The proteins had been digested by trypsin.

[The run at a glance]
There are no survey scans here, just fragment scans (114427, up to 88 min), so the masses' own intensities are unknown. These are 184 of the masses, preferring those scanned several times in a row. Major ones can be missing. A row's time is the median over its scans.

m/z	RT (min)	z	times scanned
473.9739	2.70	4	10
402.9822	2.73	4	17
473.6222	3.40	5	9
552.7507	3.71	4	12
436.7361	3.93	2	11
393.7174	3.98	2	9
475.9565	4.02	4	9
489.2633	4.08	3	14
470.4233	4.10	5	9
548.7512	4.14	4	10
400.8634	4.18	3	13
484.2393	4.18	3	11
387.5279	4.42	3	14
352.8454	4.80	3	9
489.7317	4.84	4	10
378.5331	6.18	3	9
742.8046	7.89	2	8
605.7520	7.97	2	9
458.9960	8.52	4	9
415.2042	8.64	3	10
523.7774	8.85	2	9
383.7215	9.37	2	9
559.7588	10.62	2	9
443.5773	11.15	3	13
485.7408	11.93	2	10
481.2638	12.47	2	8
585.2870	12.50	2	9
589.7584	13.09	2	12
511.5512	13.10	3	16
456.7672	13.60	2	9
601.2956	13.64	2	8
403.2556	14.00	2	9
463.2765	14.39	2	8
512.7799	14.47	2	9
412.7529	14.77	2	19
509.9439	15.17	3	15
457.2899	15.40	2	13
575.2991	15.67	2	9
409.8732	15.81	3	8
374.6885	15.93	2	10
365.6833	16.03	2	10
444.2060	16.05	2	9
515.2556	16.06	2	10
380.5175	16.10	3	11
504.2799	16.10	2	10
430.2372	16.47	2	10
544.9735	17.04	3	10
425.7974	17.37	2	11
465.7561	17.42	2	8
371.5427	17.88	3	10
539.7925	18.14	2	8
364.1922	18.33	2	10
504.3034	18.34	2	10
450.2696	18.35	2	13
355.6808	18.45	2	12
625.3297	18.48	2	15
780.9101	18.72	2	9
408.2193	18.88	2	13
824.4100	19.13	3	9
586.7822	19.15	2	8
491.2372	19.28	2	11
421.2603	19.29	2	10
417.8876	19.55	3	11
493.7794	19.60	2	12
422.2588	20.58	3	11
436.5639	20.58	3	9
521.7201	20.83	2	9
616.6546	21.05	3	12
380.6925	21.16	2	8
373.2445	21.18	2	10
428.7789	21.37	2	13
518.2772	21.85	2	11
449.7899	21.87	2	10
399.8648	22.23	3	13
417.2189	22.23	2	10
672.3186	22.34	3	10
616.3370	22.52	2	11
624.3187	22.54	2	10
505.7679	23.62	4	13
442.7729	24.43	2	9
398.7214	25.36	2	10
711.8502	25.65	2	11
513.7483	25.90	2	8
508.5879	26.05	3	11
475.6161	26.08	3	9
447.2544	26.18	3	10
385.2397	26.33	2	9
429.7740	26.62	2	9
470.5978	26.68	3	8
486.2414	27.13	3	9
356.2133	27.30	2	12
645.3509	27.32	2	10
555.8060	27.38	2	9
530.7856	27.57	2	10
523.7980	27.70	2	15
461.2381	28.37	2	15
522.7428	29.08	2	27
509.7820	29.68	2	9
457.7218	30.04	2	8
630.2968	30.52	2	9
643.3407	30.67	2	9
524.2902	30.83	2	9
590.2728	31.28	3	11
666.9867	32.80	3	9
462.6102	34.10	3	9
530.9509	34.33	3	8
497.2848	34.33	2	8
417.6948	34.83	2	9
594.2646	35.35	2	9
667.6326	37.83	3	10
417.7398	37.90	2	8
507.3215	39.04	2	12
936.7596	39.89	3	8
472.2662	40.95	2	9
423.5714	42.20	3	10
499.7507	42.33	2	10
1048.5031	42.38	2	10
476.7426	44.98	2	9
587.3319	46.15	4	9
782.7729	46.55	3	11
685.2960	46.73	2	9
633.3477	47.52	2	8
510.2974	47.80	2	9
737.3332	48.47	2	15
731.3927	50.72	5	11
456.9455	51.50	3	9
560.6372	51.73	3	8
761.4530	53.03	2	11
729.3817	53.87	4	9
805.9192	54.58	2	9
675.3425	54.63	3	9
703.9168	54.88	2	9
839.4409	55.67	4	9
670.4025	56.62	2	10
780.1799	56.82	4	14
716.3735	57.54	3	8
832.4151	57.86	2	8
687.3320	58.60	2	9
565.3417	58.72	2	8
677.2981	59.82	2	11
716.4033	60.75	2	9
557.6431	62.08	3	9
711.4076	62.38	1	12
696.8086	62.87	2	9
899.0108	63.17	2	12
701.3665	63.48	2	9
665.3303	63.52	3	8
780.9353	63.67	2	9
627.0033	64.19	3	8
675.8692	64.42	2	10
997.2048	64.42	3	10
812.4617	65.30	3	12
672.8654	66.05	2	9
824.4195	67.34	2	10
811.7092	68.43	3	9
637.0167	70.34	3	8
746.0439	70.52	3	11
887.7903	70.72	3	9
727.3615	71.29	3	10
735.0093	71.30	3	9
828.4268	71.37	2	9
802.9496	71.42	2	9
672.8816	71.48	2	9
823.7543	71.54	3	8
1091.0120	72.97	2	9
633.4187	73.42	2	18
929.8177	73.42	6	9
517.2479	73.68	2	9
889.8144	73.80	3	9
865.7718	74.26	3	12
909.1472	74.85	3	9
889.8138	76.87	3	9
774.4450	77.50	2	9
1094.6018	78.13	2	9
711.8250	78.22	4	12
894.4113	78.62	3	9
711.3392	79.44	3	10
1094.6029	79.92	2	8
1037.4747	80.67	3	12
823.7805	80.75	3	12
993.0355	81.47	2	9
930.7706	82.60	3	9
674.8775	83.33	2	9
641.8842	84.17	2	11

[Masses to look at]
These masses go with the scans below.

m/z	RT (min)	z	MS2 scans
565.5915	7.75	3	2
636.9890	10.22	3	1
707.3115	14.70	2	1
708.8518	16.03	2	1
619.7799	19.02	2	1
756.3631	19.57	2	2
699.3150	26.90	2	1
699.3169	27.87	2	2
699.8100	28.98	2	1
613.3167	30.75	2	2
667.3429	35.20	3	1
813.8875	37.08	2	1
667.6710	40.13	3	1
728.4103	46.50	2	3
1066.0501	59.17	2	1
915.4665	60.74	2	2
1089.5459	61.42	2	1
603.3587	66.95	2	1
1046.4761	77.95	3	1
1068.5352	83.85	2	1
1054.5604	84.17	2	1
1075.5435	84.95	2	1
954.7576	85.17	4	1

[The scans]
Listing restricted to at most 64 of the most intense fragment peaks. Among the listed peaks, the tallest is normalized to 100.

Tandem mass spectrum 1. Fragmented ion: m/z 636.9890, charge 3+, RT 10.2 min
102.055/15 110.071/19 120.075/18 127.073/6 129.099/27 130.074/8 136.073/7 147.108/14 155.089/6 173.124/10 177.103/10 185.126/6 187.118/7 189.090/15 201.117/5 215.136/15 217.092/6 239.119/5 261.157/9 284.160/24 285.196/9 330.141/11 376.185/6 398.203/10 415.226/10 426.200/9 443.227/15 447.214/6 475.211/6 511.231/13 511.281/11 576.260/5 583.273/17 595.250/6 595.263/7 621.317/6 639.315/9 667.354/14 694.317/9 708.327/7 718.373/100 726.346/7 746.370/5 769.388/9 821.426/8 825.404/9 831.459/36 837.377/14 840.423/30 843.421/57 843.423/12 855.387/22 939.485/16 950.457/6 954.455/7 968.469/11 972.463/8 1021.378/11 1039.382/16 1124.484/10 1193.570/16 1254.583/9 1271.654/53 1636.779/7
Assignment: HTLTGESELVAEQHEVK selected as M+2
Probability correct: 0.90
Ions assigned:
102.055  E immonium
110.071  H immonium
239.119  b(2)
376.185  y(6)-H2O(2+)
639.315  b(6)
708.327  b(7)-H2O
726.346  b(7)
769.388  y(6)
837.377  b(8)-H2O
840.423  y(7)
855.387  b(8)
939.485  y(8)
950.457  b(9)-H2O
968.469  b(9)

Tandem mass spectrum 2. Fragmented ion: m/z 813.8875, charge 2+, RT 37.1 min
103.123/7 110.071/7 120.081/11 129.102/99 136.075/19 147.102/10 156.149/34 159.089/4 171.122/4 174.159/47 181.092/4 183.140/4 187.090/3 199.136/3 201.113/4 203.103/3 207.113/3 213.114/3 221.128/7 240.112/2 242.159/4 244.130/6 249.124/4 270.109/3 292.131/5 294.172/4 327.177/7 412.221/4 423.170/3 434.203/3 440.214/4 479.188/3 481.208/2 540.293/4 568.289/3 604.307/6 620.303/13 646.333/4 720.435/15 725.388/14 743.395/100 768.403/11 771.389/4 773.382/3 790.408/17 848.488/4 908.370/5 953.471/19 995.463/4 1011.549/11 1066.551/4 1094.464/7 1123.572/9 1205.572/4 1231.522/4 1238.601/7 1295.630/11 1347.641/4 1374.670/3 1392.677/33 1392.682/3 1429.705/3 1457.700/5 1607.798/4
Assignment: FSPGN[Deamidated]GLYAVSVGSDR
Probability correct: 0.99
Ions assigned:
120.081  F immonium
136.075  Y immonium
207.113  a(2)
244.130  internal SVG
270.109  internal PGN[Deamidated]
434.203  y(4)
440.214  internal PGN[Deamidated]GL
620.303  y(6)
773.382  y(8)-NH3
790.408  y(8)
953.471  y(9)
1066.551  y(10)
1123.572  y(11)
1238.601  y(12)
1295.630  y(13)
1374.670  y(14)-H2O
1392.677  y(14)

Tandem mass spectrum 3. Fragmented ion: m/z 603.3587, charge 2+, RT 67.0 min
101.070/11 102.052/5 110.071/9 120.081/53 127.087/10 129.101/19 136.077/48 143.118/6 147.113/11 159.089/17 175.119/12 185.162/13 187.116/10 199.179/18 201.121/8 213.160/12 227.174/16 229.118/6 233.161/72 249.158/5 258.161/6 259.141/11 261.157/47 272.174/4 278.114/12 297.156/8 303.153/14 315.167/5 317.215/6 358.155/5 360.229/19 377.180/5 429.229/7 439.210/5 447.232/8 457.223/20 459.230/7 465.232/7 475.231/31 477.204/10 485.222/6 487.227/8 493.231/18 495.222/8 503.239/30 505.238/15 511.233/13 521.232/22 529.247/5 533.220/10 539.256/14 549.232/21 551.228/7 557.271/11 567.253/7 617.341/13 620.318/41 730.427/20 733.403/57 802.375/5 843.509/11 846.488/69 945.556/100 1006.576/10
Assignment: FIVLISNLMR
Probability correct: 0.99
Ions assigned:
120.081  F immonium
175.119  y(1)
199.179  internal LI-CO
213.160  internal IV
227.174  internal LI
233.161  a(2)
261.157  b(2)
297.156  internal ISN-H2O
315.167  internal ISN
360.229  b(3)
620.318  y(5)
733.403  y(6)
846.488  y(7)
945.556  y(8)

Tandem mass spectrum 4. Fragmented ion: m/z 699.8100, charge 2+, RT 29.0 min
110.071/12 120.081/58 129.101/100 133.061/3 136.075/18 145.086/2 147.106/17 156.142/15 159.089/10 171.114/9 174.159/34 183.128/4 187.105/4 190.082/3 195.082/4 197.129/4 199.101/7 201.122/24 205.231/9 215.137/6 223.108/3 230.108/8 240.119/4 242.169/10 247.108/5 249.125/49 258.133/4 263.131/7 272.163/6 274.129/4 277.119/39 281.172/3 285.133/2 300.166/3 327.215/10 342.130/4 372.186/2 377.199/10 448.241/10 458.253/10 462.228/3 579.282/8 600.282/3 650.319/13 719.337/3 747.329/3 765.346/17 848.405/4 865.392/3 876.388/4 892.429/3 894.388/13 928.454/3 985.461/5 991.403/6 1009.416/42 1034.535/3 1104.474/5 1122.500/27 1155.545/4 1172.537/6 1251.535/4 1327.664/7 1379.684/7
Assignment: FELN[Deamidated]EDAMATEK
Probability correct: 0.99
Ions assigned:
120.081  F immonium
129.101  y(1)-H2O
249.125  a(2)
277.119  b(2)
448.241  y(4)
579.282  y(5)
650.319  y(6)
747.329  y(7)-H2O
765.346  y(7)
894.388  y(8)
991.403  y(9)-H2O
1009.416  y(9)
1122.500  y(10)
1251.535  y(11)

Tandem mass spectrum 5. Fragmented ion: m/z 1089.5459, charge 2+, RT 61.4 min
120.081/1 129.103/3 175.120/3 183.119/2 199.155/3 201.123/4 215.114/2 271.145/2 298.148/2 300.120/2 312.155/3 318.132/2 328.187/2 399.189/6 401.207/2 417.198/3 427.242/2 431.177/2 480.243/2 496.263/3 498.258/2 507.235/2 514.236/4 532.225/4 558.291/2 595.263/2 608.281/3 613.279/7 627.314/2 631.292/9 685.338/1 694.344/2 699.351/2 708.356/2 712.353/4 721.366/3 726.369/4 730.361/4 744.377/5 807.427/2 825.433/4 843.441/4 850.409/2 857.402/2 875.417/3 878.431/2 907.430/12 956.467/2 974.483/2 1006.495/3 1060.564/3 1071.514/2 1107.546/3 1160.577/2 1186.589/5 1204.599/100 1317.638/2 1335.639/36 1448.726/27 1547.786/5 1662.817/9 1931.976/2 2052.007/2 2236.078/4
Assignment: VTESVDVLMPTVGEITGGSMR
Probability correct: 0.99
Ions assigned:
175.120  y(1)
201.123  b(2)
300.120  internal TES-H2O
312.155  b(3)-H2O
318.132  internal TES
328.187  internal DVL
399.189  b(4)-H2O
417.198  b(4)
431.177  internal ESVD
498.258  b(5)-H2O
507.235  y(5)
608.281  y(6)
613.279  b(6)-H2O
631.292  b(6)
712.353  b(7)-H2O
721.366  y(7)
730.361  b(7)
825.433  b(8)-H2O
843.441  b(8)
850.409  y(8)
907.430  y(9)
956.467  b(9)-H2O
974.483  b(9)
1006.495  y(10)
1107.546  y(11)
1186.589  y(12)-H2O
1204.599  y(12)
1317.638  y(13)-H2O
1335.639  y(13)
1448.726  y(14)
1547.786  y(15)
1662.817  y(16)

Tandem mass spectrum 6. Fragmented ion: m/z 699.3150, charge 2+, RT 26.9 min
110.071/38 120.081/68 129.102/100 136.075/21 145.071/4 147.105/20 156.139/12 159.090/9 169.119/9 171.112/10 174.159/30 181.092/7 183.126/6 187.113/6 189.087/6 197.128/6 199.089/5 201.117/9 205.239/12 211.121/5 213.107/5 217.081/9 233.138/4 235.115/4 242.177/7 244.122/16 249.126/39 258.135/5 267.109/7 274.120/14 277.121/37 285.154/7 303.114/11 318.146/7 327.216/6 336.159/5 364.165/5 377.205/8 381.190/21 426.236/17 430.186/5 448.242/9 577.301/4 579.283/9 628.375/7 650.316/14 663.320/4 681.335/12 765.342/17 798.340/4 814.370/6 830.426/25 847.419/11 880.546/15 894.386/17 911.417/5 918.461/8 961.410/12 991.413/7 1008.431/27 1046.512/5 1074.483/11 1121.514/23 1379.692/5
Relative to scan 4, this peptide measures about 0.99 Da lighter. Shared peaks include scan 4's b(2), y(4), y(5), y(6), y(7) and y(8). Shifted by that mass: that scan's y(9) to 1008.431, y(10) to 1121.514.
Assignment: FELNEDAMATEK
Probability correct: 0.99
Ions assigned:
120.081  F immonium
129.102  y(1)-H2O
249.126  a(2)
274.120  internal AMA
277.121  b(2)
377.205  y(3)
448.242  y(4)
579.283  y(5)
650.316  y(6)
765.342  y(7)
894.386  y(8)
991.413  y(9)-NH3
1008.431  y(9)
1121.514  y(10)

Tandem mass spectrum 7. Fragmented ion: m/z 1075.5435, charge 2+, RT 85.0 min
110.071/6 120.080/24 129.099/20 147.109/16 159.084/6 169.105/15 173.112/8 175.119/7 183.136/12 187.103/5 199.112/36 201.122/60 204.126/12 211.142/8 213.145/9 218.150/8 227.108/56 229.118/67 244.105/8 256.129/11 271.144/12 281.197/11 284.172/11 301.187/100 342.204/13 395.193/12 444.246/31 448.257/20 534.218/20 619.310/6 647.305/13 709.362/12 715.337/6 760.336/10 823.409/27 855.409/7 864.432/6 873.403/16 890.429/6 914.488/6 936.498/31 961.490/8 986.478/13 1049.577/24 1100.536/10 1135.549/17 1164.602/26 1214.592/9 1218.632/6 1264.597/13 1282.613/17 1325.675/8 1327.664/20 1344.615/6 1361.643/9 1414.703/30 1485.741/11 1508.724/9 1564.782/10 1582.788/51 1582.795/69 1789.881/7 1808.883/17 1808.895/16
Assignment: no peptide assigned

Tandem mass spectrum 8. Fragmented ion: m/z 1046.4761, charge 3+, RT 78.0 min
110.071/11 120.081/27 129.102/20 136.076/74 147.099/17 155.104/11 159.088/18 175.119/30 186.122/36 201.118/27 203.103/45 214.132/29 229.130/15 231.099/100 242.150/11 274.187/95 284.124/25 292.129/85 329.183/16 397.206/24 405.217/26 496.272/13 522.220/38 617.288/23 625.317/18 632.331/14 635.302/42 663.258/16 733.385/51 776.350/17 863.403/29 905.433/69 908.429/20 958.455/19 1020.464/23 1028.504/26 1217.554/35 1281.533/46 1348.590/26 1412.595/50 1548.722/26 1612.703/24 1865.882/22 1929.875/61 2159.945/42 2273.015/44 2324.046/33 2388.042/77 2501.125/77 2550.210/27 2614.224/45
Assignment: TEYQLLDIDDGFLSLMNM[Oxidation]DGDTKDDVR selected as M+2
Probability correct: 0.95
Ions assigned:
120.081  F immonium
136.076  Y immonium
175.119  y(1)
203.103  a(2)
231.099  b(2)
242.150  internal QL
274.187  y(2)
292.129  internal YQ
405.217  internal YQL
522.220  b(4)
617.288  b(5)-H2O
632.331  y(5)
635.302  b(5)
733.385  y(6)
863.403  b(7)
905.433  y(8)
1020.464  y(9)
1281.533  y(11)
1348.590  y(12)-CH4SO
1412.595  y(12)
1612.703  y(14)
1865.882  y(17)-CH4SO
1929.875  y(17)
2159.945  y(19)
2273.015  y(20)
2324.046  y(21)-CH4SO
2388.042  y(21)
2501.125  y(22)
2550.210  y(23)-CH4SO
2614.224  y(23)

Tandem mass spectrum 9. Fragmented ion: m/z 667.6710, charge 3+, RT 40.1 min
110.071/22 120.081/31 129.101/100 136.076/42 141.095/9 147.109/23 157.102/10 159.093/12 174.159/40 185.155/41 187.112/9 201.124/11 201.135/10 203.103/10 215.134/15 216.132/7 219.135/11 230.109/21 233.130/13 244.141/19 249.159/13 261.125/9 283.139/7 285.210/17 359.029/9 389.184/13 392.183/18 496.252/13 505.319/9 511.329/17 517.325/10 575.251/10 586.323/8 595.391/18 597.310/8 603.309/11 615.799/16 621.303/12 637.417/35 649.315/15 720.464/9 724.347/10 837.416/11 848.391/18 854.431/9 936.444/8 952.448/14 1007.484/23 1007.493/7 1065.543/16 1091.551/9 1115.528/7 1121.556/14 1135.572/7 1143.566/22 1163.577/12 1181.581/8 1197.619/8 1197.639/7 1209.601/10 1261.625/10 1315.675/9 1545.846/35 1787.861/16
Assignment: LVN[Deamidated]ASHQNAIDISFVEDK
Probability correct: 0.30
Alternative assignments: LVNASHQN[Deamidated]AIDISFVEDK 0.20
Ions assigned under the best match:
110.071  H immonium
120.081  F immonium
129.101  y(1)-H2O
724.347  y(6)
837.416  y(15)(2+)
848.391  b(8)-NH3
936.444  b(9)
952.448  y(8)
1065.543  y(9)

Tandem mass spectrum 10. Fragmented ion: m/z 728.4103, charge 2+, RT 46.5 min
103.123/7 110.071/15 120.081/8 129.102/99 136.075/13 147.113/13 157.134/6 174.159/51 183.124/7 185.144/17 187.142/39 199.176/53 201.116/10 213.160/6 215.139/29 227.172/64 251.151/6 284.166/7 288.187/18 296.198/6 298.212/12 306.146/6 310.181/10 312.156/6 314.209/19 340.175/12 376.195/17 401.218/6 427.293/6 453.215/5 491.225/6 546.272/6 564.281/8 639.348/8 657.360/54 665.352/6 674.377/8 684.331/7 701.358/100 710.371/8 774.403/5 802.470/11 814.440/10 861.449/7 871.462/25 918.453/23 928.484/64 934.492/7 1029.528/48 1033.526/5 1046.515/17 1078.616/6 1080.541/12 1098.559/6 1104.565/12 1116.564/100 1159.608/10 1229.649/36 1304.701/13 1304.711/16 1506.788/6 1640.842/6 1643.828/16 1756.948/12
Assignment: LLISTGGLPLDNSR
Probability correct: 0.99
Ions assigned:
227.172  b(2)
296.198  internal LIS-H2O
314.209  internal LIS
376.195  y(3)
427.293  b(4)
491.225  y(4)
684.331  y(6)-NH3
701.358  y(6)
814.440  y(7)
871.462  y(8)
928.484  y(9)
1029.528  y(10)
1098.559  y(11)-H2O
1116.564  y(11)
1229.649  y(12)

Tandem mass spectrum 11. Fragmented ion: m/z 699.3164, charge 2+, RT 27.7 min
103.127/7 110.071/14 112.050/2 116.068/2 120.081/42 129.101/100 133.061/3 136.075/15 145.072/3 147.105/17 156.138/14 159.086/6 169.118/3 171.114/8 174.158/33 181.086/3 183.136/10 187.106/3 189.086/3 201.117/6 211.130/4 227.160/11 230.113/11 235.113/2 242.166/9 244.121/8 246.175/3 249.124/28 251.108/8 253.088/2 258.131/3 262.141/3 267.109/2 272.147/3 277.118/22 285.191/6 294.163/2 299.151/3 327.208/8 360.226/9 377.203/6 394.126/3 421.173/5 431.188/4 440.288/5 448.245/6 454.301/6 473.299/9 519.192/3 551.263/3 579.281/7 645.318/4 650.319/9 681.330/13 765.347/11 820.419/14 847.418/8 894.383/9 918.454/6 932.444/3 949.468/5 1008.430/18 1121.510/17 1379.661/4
The same precursor as scan 6. Shared peaks include scan 6's y(3), y(4), y(5), y(6), y(7), y(8), y(9) and y(10).
Assignment: FELNEDAMATEK
Probability correct: 0.99
Ions assigned:
120.081  F immonium
129.101  y(1)-H2O
249.124  a(2)
277.118  b(2)
377.203  y(3)
448.245  y(4)
579.281  y(5)
650.319  y(6)
765.347  y(7)
894.383  y(8)
1008.430  y(9)
1121.510  y(10)

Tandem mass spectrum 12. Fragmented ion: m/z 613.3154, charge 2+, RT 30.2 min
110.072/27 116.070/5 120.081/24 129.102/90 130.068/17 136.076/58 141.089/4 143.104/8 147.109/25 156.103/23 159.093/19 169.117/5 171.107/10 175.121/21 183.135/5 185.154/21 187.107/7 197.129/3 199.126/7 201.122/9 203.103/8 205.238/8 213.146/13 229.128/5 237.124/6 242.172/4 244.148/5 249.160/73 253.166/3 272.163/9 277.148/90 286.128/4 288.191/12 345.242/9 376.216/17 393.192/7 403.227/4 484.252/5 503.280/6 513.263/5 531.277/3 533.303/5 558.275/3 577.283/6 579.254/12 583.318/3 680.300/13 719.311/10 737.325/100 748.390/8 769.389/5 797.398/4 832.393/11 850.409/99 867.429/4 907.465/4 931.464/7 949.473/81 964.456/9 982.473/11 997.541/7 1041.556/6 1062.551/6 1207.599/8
Assignment: YLVLGTGESMR
Probability correct: 0.99
Ions assigned:
136.076  Y immonium
175.121  y(1)
249.160  a(2)
376.216  b(3)
393.192  y(3)
579.254  y(5)
680.300  y(6)
719.311  y(7)-H2O
737.325  y(7)
832.393  y(8)-H2O
850.409  y(8)
931.464  y(9)-H2O
949.473  y(9)
1062.551  y(10)

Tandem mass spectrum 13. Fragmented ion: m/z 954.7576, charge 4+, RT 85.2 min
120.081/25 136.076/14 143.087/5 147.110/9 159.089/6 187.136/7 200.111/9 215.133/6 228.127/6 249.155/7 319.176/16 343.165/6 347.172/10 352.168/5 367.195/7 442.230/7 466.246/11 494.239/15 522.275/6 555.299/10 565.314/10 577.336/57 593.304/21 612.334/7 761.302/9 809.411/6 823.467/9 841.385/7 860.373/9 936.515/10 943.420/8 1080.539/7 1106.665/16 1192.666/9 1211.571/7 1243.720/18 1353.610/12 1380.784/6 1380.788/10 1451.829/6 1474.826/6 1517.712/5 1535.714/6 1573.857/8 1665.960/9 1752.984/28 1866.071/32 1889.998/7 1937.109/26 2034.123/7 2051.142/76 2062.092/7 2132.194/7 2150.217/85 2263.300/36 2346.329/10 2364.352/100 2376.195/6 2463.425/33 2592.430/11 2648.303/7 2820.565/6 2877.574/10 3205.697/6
Assignment: AAGFFVSTGTGGGNEVTIVNALSTLAHHGIIFVPLGYK
Probability correct: 0.99
Ions assigned:
120.081  F immonium
136.076  Y immonium
319.176  a(4)
343.165  internal NEV
347.172  b(4)
352.168  internal GFF
367.195  y(3)
466.246  a(5)
494.239  b(5)
565.314  a(6)
577.336  y(5)
593.304  b(6)
823.467  y(7)
1106.665  y(10)
1243.720  y(11)
1353.610  b(15)
1380.784  y(12)
1451.829  y(13)
1535.714  b(17)-H2O
1665.960  y(15)
1752.984  y(16)
1866.071  y(17)
1937.109  y(18)
2034.123  y(19)-NH3
2051.142  y(19)
2132.194  y(20)-H2O
2150.217  y(20)
2263.300  y(21)
2346.329  y(22)-H2O
2364.352  y(22)
2463.425  y(23)
2592.430  y(24)
2820.565  y(27)
2877.574  y(28)
3205.697  y(32)-H2O

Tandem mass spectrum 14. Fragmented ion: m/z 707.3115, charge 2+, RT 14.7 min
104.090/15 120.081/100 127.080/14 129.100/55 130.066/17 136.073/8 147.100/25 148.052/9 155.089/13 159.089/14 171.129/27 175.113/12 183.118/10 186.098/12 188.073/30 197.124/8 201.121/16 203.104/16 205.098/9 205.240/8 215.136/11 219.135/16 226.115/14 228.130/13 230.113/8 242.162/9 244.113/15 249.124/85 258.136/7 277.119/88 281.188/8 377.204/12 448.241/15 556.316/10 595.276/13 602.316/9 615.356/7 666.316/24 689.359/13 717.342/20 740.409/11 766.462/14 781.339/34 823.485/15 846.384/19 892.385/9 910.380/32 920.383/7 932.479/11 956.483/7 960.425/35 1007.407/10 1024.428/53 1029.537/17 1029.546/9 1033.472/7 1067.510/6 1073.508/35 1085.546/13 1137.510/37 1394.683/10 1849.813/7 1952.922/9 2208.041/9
Relative to scan 11, the neutral mass is about 15.99 Da heavier. Shared peaks include that scan's b(2), y(3) and y(4). Moved by the same mass: scan 11's y(5) to 595.276, y(6) to 666.316, y(7) to 781.339, y(8) to 910.380, y(9) to 1024.428.
Assignment: FELNEDAM[Oxidation]ATEK
Probability correct: 0.99
Ions assigned:
120.081  F immonium
249.124  a(2)
277.119  b(2)
377.204  y(3)
448.241  y(4)
595.276  y(5)
602.316  y(6)-CH4SO
666.316  y(6)
717.342  y(7)-CH4SO
781.339  y(7)
846.384  y(8)-CH4SO
910.380  y(8)
960.425  y(9)-CH4SO
1007.407  y(9)-NH3
1024.428  y(9)
1073.508  y(10)-CH4SO
1137.510  y(10)

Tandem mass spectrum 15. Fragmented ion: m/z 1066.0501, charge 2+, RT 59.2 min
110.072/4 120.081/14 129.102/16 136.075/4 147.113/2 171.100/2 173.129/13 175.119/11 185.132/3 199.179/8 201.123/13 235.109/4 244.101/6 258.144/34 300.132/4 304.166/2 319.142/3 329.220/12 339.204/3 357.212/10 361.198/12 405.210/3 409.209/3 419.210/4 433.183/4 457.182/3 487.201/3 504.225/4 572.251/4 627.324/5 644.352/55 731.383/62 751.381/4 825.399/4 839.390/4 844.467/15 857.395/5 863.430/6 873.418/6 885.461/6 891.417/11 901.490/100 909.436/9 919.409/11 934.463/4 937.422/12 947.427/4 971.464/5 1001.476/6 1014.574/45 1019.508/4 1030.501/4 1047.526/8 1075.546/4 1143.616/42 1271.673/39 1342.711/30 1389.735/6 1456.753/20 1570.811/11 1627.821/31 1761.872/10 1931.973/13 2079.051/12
Assignment: SIGVFGNNAQEIGLSPSVWR
Probability correct: 0.99
Ions assigned:
120.081  F immonium
173.129  a(2)
175.119  y(1)
201.123  b(2)
258.144  b(3)
300.132  internal NNA
304.166  internal GVF
319.142  internal FGN
329.220  a(4)
339.204  b(4)-H2O
357.212  b(4)
361.198  y(2)
433.183  internal FGNN
627.324  y(5)-NH3
644.352  y(5)
731.383  y(6)
844.467  y(7)
901.490  y(8)
971.464  b(10)-NH3
1014.574  y(9)
1143.616  y(10)
1271.673  y(11)
1342.711  y(12)
1456.753  y(13)
1627.821  y(15)

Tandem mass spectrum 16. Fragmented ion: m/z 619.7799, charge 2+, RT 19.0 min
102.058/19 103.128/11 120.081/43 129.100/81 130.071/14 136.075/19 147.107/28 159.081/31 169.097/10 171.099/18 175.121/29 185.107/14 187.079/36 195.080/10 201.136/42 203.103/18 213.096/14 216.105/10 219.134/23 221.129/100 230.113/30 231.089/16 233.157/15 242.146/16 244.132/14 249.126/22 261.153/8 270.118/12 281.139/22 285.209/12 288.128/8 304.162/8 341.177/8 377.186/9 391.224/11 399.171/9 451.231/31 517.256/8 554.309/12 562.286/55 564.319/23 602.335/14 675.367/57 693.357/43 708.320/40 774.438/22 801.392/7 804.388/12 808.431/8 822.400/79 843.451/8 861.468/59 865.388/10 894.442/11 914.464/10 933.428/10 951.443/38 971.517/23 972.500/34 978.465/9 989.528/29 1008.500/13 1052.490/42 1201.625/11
Assignment: GETEEEIFER
Probability correct: 0.99
Ions assigned:
120.081  F immonium
175.121  y(1)
304.162  y(2)
451.231  y(3)
564.319  y(4)
693.357  y(5)
804.388  y(6)-H2O
822.400  y(6)
933.428  y(7)-H2O
951.443  y(7)
1052.490  y(8)

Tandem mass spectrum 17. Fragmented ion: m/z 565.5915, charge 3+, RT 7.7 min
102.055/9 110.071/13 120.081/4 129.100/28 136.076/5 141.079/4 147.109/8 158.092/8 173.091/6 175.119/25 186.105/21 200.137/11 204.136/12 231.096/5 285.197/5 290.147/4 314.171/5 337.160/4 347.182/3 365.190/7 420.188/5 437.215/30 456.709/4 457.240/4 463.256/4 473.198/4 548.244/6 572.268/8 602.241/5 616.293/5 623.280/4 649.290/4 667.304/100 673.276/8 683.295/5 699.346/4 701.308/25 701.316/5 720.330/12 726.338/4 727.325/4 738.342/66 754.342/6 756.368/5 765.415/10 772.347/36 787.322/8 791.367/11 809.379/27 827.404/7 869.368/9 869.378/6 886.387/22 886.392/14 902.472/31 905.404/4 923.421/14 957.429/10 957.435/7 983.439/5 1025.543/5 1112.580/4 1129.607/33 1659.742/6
Assignment: VGKGDDEANAATEFDR
Probability correct: 0.99
Ions assigned:
102.055  E immonium
120.081  F immonium
129.100  a(2)
158.092  y(1)-NH3
173.091  internal AT
175.119  y(1)
231.096  internal TE
290.147  y(2)
420.188  y(3)-NH3
437.215  y(3)
457.240  b(5)
548.244  y(4)-H2O
572.268  b(6)
649.290  y(5)-H2O
667.304  y(5)
683.295  b(7)-H2O
701.308  b(7)
720.330  y(6)-H2O
738.342  y(6)
754.342  b(8)-H2O
772.347  b(8)
791.367  y(7)-H2O
809.379  y(7)
869.368  b(9)-NH3
886.392  b(9)
905.404  y(8)-H2O
923.421  y(8)
957.429  b(10)

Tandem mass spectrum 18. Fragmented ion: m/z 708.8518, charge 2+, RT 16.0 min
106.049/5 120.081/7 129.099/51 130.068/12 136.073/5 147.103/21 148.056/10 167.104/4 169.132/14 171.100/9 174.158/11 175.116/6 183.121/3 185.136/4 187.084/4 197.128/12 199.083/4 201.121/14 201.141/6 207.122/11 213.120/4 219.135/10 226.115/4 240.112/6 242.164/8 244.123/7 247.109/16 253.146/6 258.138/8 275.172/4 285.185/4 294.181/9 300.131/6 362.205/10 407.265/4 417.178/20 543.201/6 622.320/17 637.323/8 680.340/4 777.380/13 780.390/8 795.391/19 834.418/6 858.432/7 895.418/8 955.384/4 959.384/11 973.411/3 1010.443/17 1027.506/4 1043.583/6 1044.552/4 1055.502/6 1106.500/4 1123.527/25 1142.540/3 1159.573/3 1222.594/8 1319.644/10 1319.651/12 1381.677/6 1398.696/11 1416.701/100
Assignment: PPVIDDASPYSQK
Probability correct: 0.99
Ions assigned:
136.073  Y immonium
275.172  y(2)
294.181  b(3)
362.205  y(3)
407.265  b(4)
622.320  y(5)
637.323  b(6)
777.380  b(8)-H2O
780.390  y(7)
795.391  b(8)
895.418  y(8)
1010.443  y(9)
1027.506  a(10)
1055.502  b(10)
1106.500  y(10)-NH3
1123.527  y(10)
1142.540  b(11)
1222.594  y(11)
1319.651  y(12)
1416.701  precursor

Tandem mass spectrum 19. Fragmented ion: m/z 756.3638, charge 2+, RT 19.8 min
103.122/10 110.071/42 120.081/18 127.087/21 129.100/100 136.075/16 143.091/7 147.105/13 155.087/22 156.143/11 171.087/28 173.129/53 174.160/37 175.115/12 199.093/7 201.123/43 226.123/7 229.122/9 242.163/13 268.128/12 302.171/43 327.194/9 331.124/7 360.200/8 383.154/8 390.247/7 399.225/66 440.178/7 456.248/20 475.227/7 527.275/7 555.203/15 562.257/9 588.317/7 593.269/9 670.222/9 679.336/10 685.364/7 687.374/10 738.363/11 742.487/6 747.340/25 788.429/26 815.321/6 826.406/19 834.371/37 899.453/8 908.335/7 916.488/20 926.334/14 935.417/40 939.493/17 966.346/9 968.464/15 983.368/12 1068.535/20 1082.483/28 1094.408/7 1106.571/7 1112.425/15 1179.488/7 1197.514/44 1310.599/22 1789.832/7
Assignment: TVIDFTSGQSGNER selected as M+1
Probability correct: 0.99
Ions assigned:
120.081  F immonium
173.129  a(2)
201.123  b(2)
475.227  y(4)
562.257  y(5)
747.340  y(7)
834.371  y(8)
935.417  y(9)
1082.483  y(10)
1197.514  y(11)
1310.599  y(12)

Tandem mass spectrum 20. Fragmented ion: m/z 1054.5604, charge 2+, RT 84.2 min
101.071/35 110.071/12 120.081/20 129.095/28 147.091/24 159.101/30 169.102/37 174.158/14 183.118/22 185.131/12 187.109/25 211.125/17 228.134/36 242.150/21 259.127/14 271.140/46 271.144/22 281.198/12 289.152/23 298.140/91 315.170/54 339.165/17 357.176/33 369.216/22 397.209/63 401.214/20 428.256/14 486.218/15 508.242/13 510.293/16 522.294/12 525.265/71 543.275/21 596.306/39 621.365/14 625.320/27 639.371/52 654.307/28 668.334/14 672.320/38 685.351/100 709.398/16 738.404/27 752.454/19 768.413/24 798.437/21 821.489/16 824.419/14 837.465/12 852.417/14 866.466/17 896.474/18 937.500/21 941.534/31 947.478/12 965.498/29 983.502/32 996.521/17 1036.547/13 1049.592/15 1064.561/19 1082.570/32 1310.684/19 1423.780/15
Assignment: SVQLDEPTLVLDLPAEVQAA
Probability correct: 0.99
Ions assigned:
101.071  Q immonium
187.109  b(2)
271.140  y(3)-H2O
289.152  y(3)
298.140  b(3)-NH3
315.170  b(3)
357.176  internal QLD
397.209  internal DLPA
428.256  b(4)
486.218  internal QLDE
525.265  b(5)-H2O
543.275  b(5)
596.306  internal PAEVQA
639.371  internal PTLVLD
654.307  b(6)-H2O
668.334  y(7)-NH3
672.320  b(6)
685.351  y(7)
798.437  y(8)
852.417  b(8)-H2O
965.498  b(9)-H2O
983.502  b(9)
1064.561  b(10)-H2O
1082.570  b(10)
1310.684  b(12)
1423.780  b(13)

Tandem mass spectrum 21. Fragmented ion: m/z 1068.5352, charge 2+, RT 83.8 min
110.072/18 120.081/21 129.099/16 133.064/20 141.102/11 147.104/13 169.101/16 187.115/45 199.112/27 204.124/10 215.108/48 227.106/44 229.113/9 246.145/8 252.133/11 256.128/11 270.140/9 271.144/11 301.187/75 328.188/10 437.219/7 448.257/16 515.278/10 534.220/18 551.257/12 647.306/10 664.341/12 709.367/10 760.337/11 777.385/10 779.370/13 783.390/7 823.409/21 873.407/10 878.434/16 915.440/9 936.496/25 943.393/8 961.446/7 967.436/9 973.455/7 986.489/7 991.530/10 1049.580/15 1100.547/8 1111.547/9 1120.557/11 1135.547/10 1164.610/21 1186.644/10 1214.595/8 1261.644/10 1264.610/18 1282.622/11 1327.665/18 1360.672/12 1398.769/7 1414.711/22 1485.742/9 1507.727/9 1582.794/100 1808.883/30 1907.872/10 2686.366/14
Assignment: DVIPEPASYDILNNFFPGK
Probability correct: 0.99
Ions assigned:
120.081  F immonium
256.128  internal PAS
301.187  y(3)
328.188  b(3)
448.257  y(4)
534.220  internal PASYD
647.306  internal PASYDI
664.341  y(11)(2+)
709.367  y(6)
783.390  y(14)-NH3(2+)
823.409  y(7)
936.496  y(8)
1049.580  y(9)
1164.610  y(10)
1327.665  y(11)
1414.711  y(12)
1485.742  y(13)
1582.794  y(14)
1808.883  y(16)

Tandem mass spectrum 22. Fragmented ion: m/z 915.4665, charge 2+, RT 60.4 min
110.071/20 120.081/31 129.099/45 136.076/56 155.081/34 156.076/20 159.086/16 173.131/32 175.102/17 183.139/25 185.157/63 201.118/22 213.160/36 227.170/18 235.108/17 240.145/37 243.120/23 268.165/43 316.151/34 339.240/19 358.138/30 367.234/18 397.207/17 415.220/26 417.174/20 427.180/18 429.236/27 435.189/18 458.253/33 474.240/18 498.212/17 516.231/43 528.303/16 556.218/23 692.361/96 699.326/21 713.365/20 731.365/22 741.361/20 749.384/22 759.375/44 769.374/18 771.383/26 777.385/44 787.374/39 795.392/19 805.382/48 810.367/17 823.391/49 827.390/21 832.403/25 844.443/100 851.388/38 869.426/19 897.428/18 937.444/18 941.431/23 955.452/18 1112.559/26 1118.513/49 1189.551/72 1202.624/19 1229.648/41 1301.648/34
Assignment: LVSDLLAYQQDLIDSH
Probability correct: 0.99
Ions assigned:
110.071  H immonium
136.076  Y immonium
156.076  y(1)
213.160  b(2)
316.151  internal SDL
358.138  y(3)
397.207  b(4)-H2O
415.220  b(4)
429.236  internal SDLL
528.303  b(5)
699.326  y(6)
810.367  y(7)-NH3
827.390  y(7)
937.444  y(8)-H2O
955.452  y(8)
1118.513  y(9)
1189.551  y(10)

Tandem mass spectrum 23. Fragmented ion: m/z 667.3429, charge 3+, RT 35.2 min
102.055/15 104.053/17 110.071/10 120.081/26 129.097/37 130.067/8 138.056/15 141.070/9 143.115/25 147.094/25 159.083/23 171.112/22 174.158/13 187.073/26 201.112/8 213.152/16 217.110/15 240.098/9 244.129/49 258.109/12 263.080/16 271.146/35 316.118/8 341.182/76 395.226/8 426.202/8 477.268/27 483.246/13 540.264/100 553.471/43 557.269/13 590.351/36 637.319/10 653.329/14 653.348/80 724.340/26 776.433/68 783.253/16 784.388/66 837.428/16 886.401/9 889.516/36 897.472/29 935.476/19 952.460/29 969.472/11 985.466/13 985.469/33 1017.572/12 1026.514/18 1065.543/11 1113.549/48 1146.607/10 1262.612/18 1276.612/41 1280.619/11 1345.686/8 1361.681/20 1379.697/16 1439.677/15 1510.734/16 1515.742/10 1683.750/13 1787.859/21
Assignment: LVNASHQNAIDISFVEDK
Probability correct: 0.85
Ions assigned:
102.055  E immonium
110.071  H immonium
120.081  F immonium
244.129  y(2)-H2O
637.319  y(5)
724.340  y(6)
837.428  y(7)
935.476  b(9)
952.460  y(8)
1065.543  y(9)
1345.686  b(13)-H2O
1515.742  y(13)
1787.859  y(16)
Likely also present: VAM[Oxidation]DEYYSELMLGGHNR, 3+, precursor 667.63. Ions: b(2) 171.112, y(5) 540.264, y(6) 653.348, y(7) 784.388, y(8) 897.472, y(9) 1026.514, y(10) 1113.549, y(11) 1276.612, y(12) 1439.677, y(14) 1683.750

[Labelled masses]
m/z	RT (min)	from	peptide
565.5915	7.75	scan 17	VGKGDDEANAATEFDR
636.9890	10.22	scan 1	HTLTGESELVAEQHEVK selected as M+2
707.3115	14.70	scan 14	FELNEDAM[Oxidation]ATEK
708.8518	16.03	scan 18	PPVIDDASPYSQK
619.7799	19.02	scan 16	GETEEEIFER
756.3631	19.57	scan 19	TVIDFTSGQSGNER selected as M+1
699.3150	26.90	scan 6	FELNEDAMATEK
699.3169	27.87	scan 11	FELNEDAMATEK
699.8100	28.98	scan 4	FELN[Deamidated]EDAMATEK
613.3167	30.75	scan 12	YLVLGTGESMR
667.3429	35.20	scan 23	LVNASHQNAIDISFVEDK
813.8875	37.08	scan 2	FSPGN[Deamidated]GLYAVSVGSDR
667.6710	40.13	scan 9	LVN[Deamidated]ASHQNAIDISFVEDK (only a guess)
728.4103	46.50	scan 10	LLISTGGLPLDNSR
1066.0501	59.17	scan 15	SIGVFGNNAQEIGLSPSVWR
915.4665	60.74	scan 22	LVSDLLAYQQDLIDSH
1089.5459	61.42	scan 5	VTESVDVLMPTVGEITGGSMR
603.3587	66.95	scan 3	FIVLISNLMR
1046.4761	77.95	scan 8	TEYQLLDIDDGFLSLMNM[Oxidation]DGDTKDDVR selected as M+2
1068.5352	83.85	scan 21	DVIPEPASYDILNNFFPGK
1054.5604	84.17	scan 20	SVQLDEPTLVLDLPAEVQAA
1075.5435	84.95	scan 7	unlabelled
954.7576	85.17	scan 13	AAGFFVSTGTGGGNEVTIVNALSTLAHHGIIFVPLGYK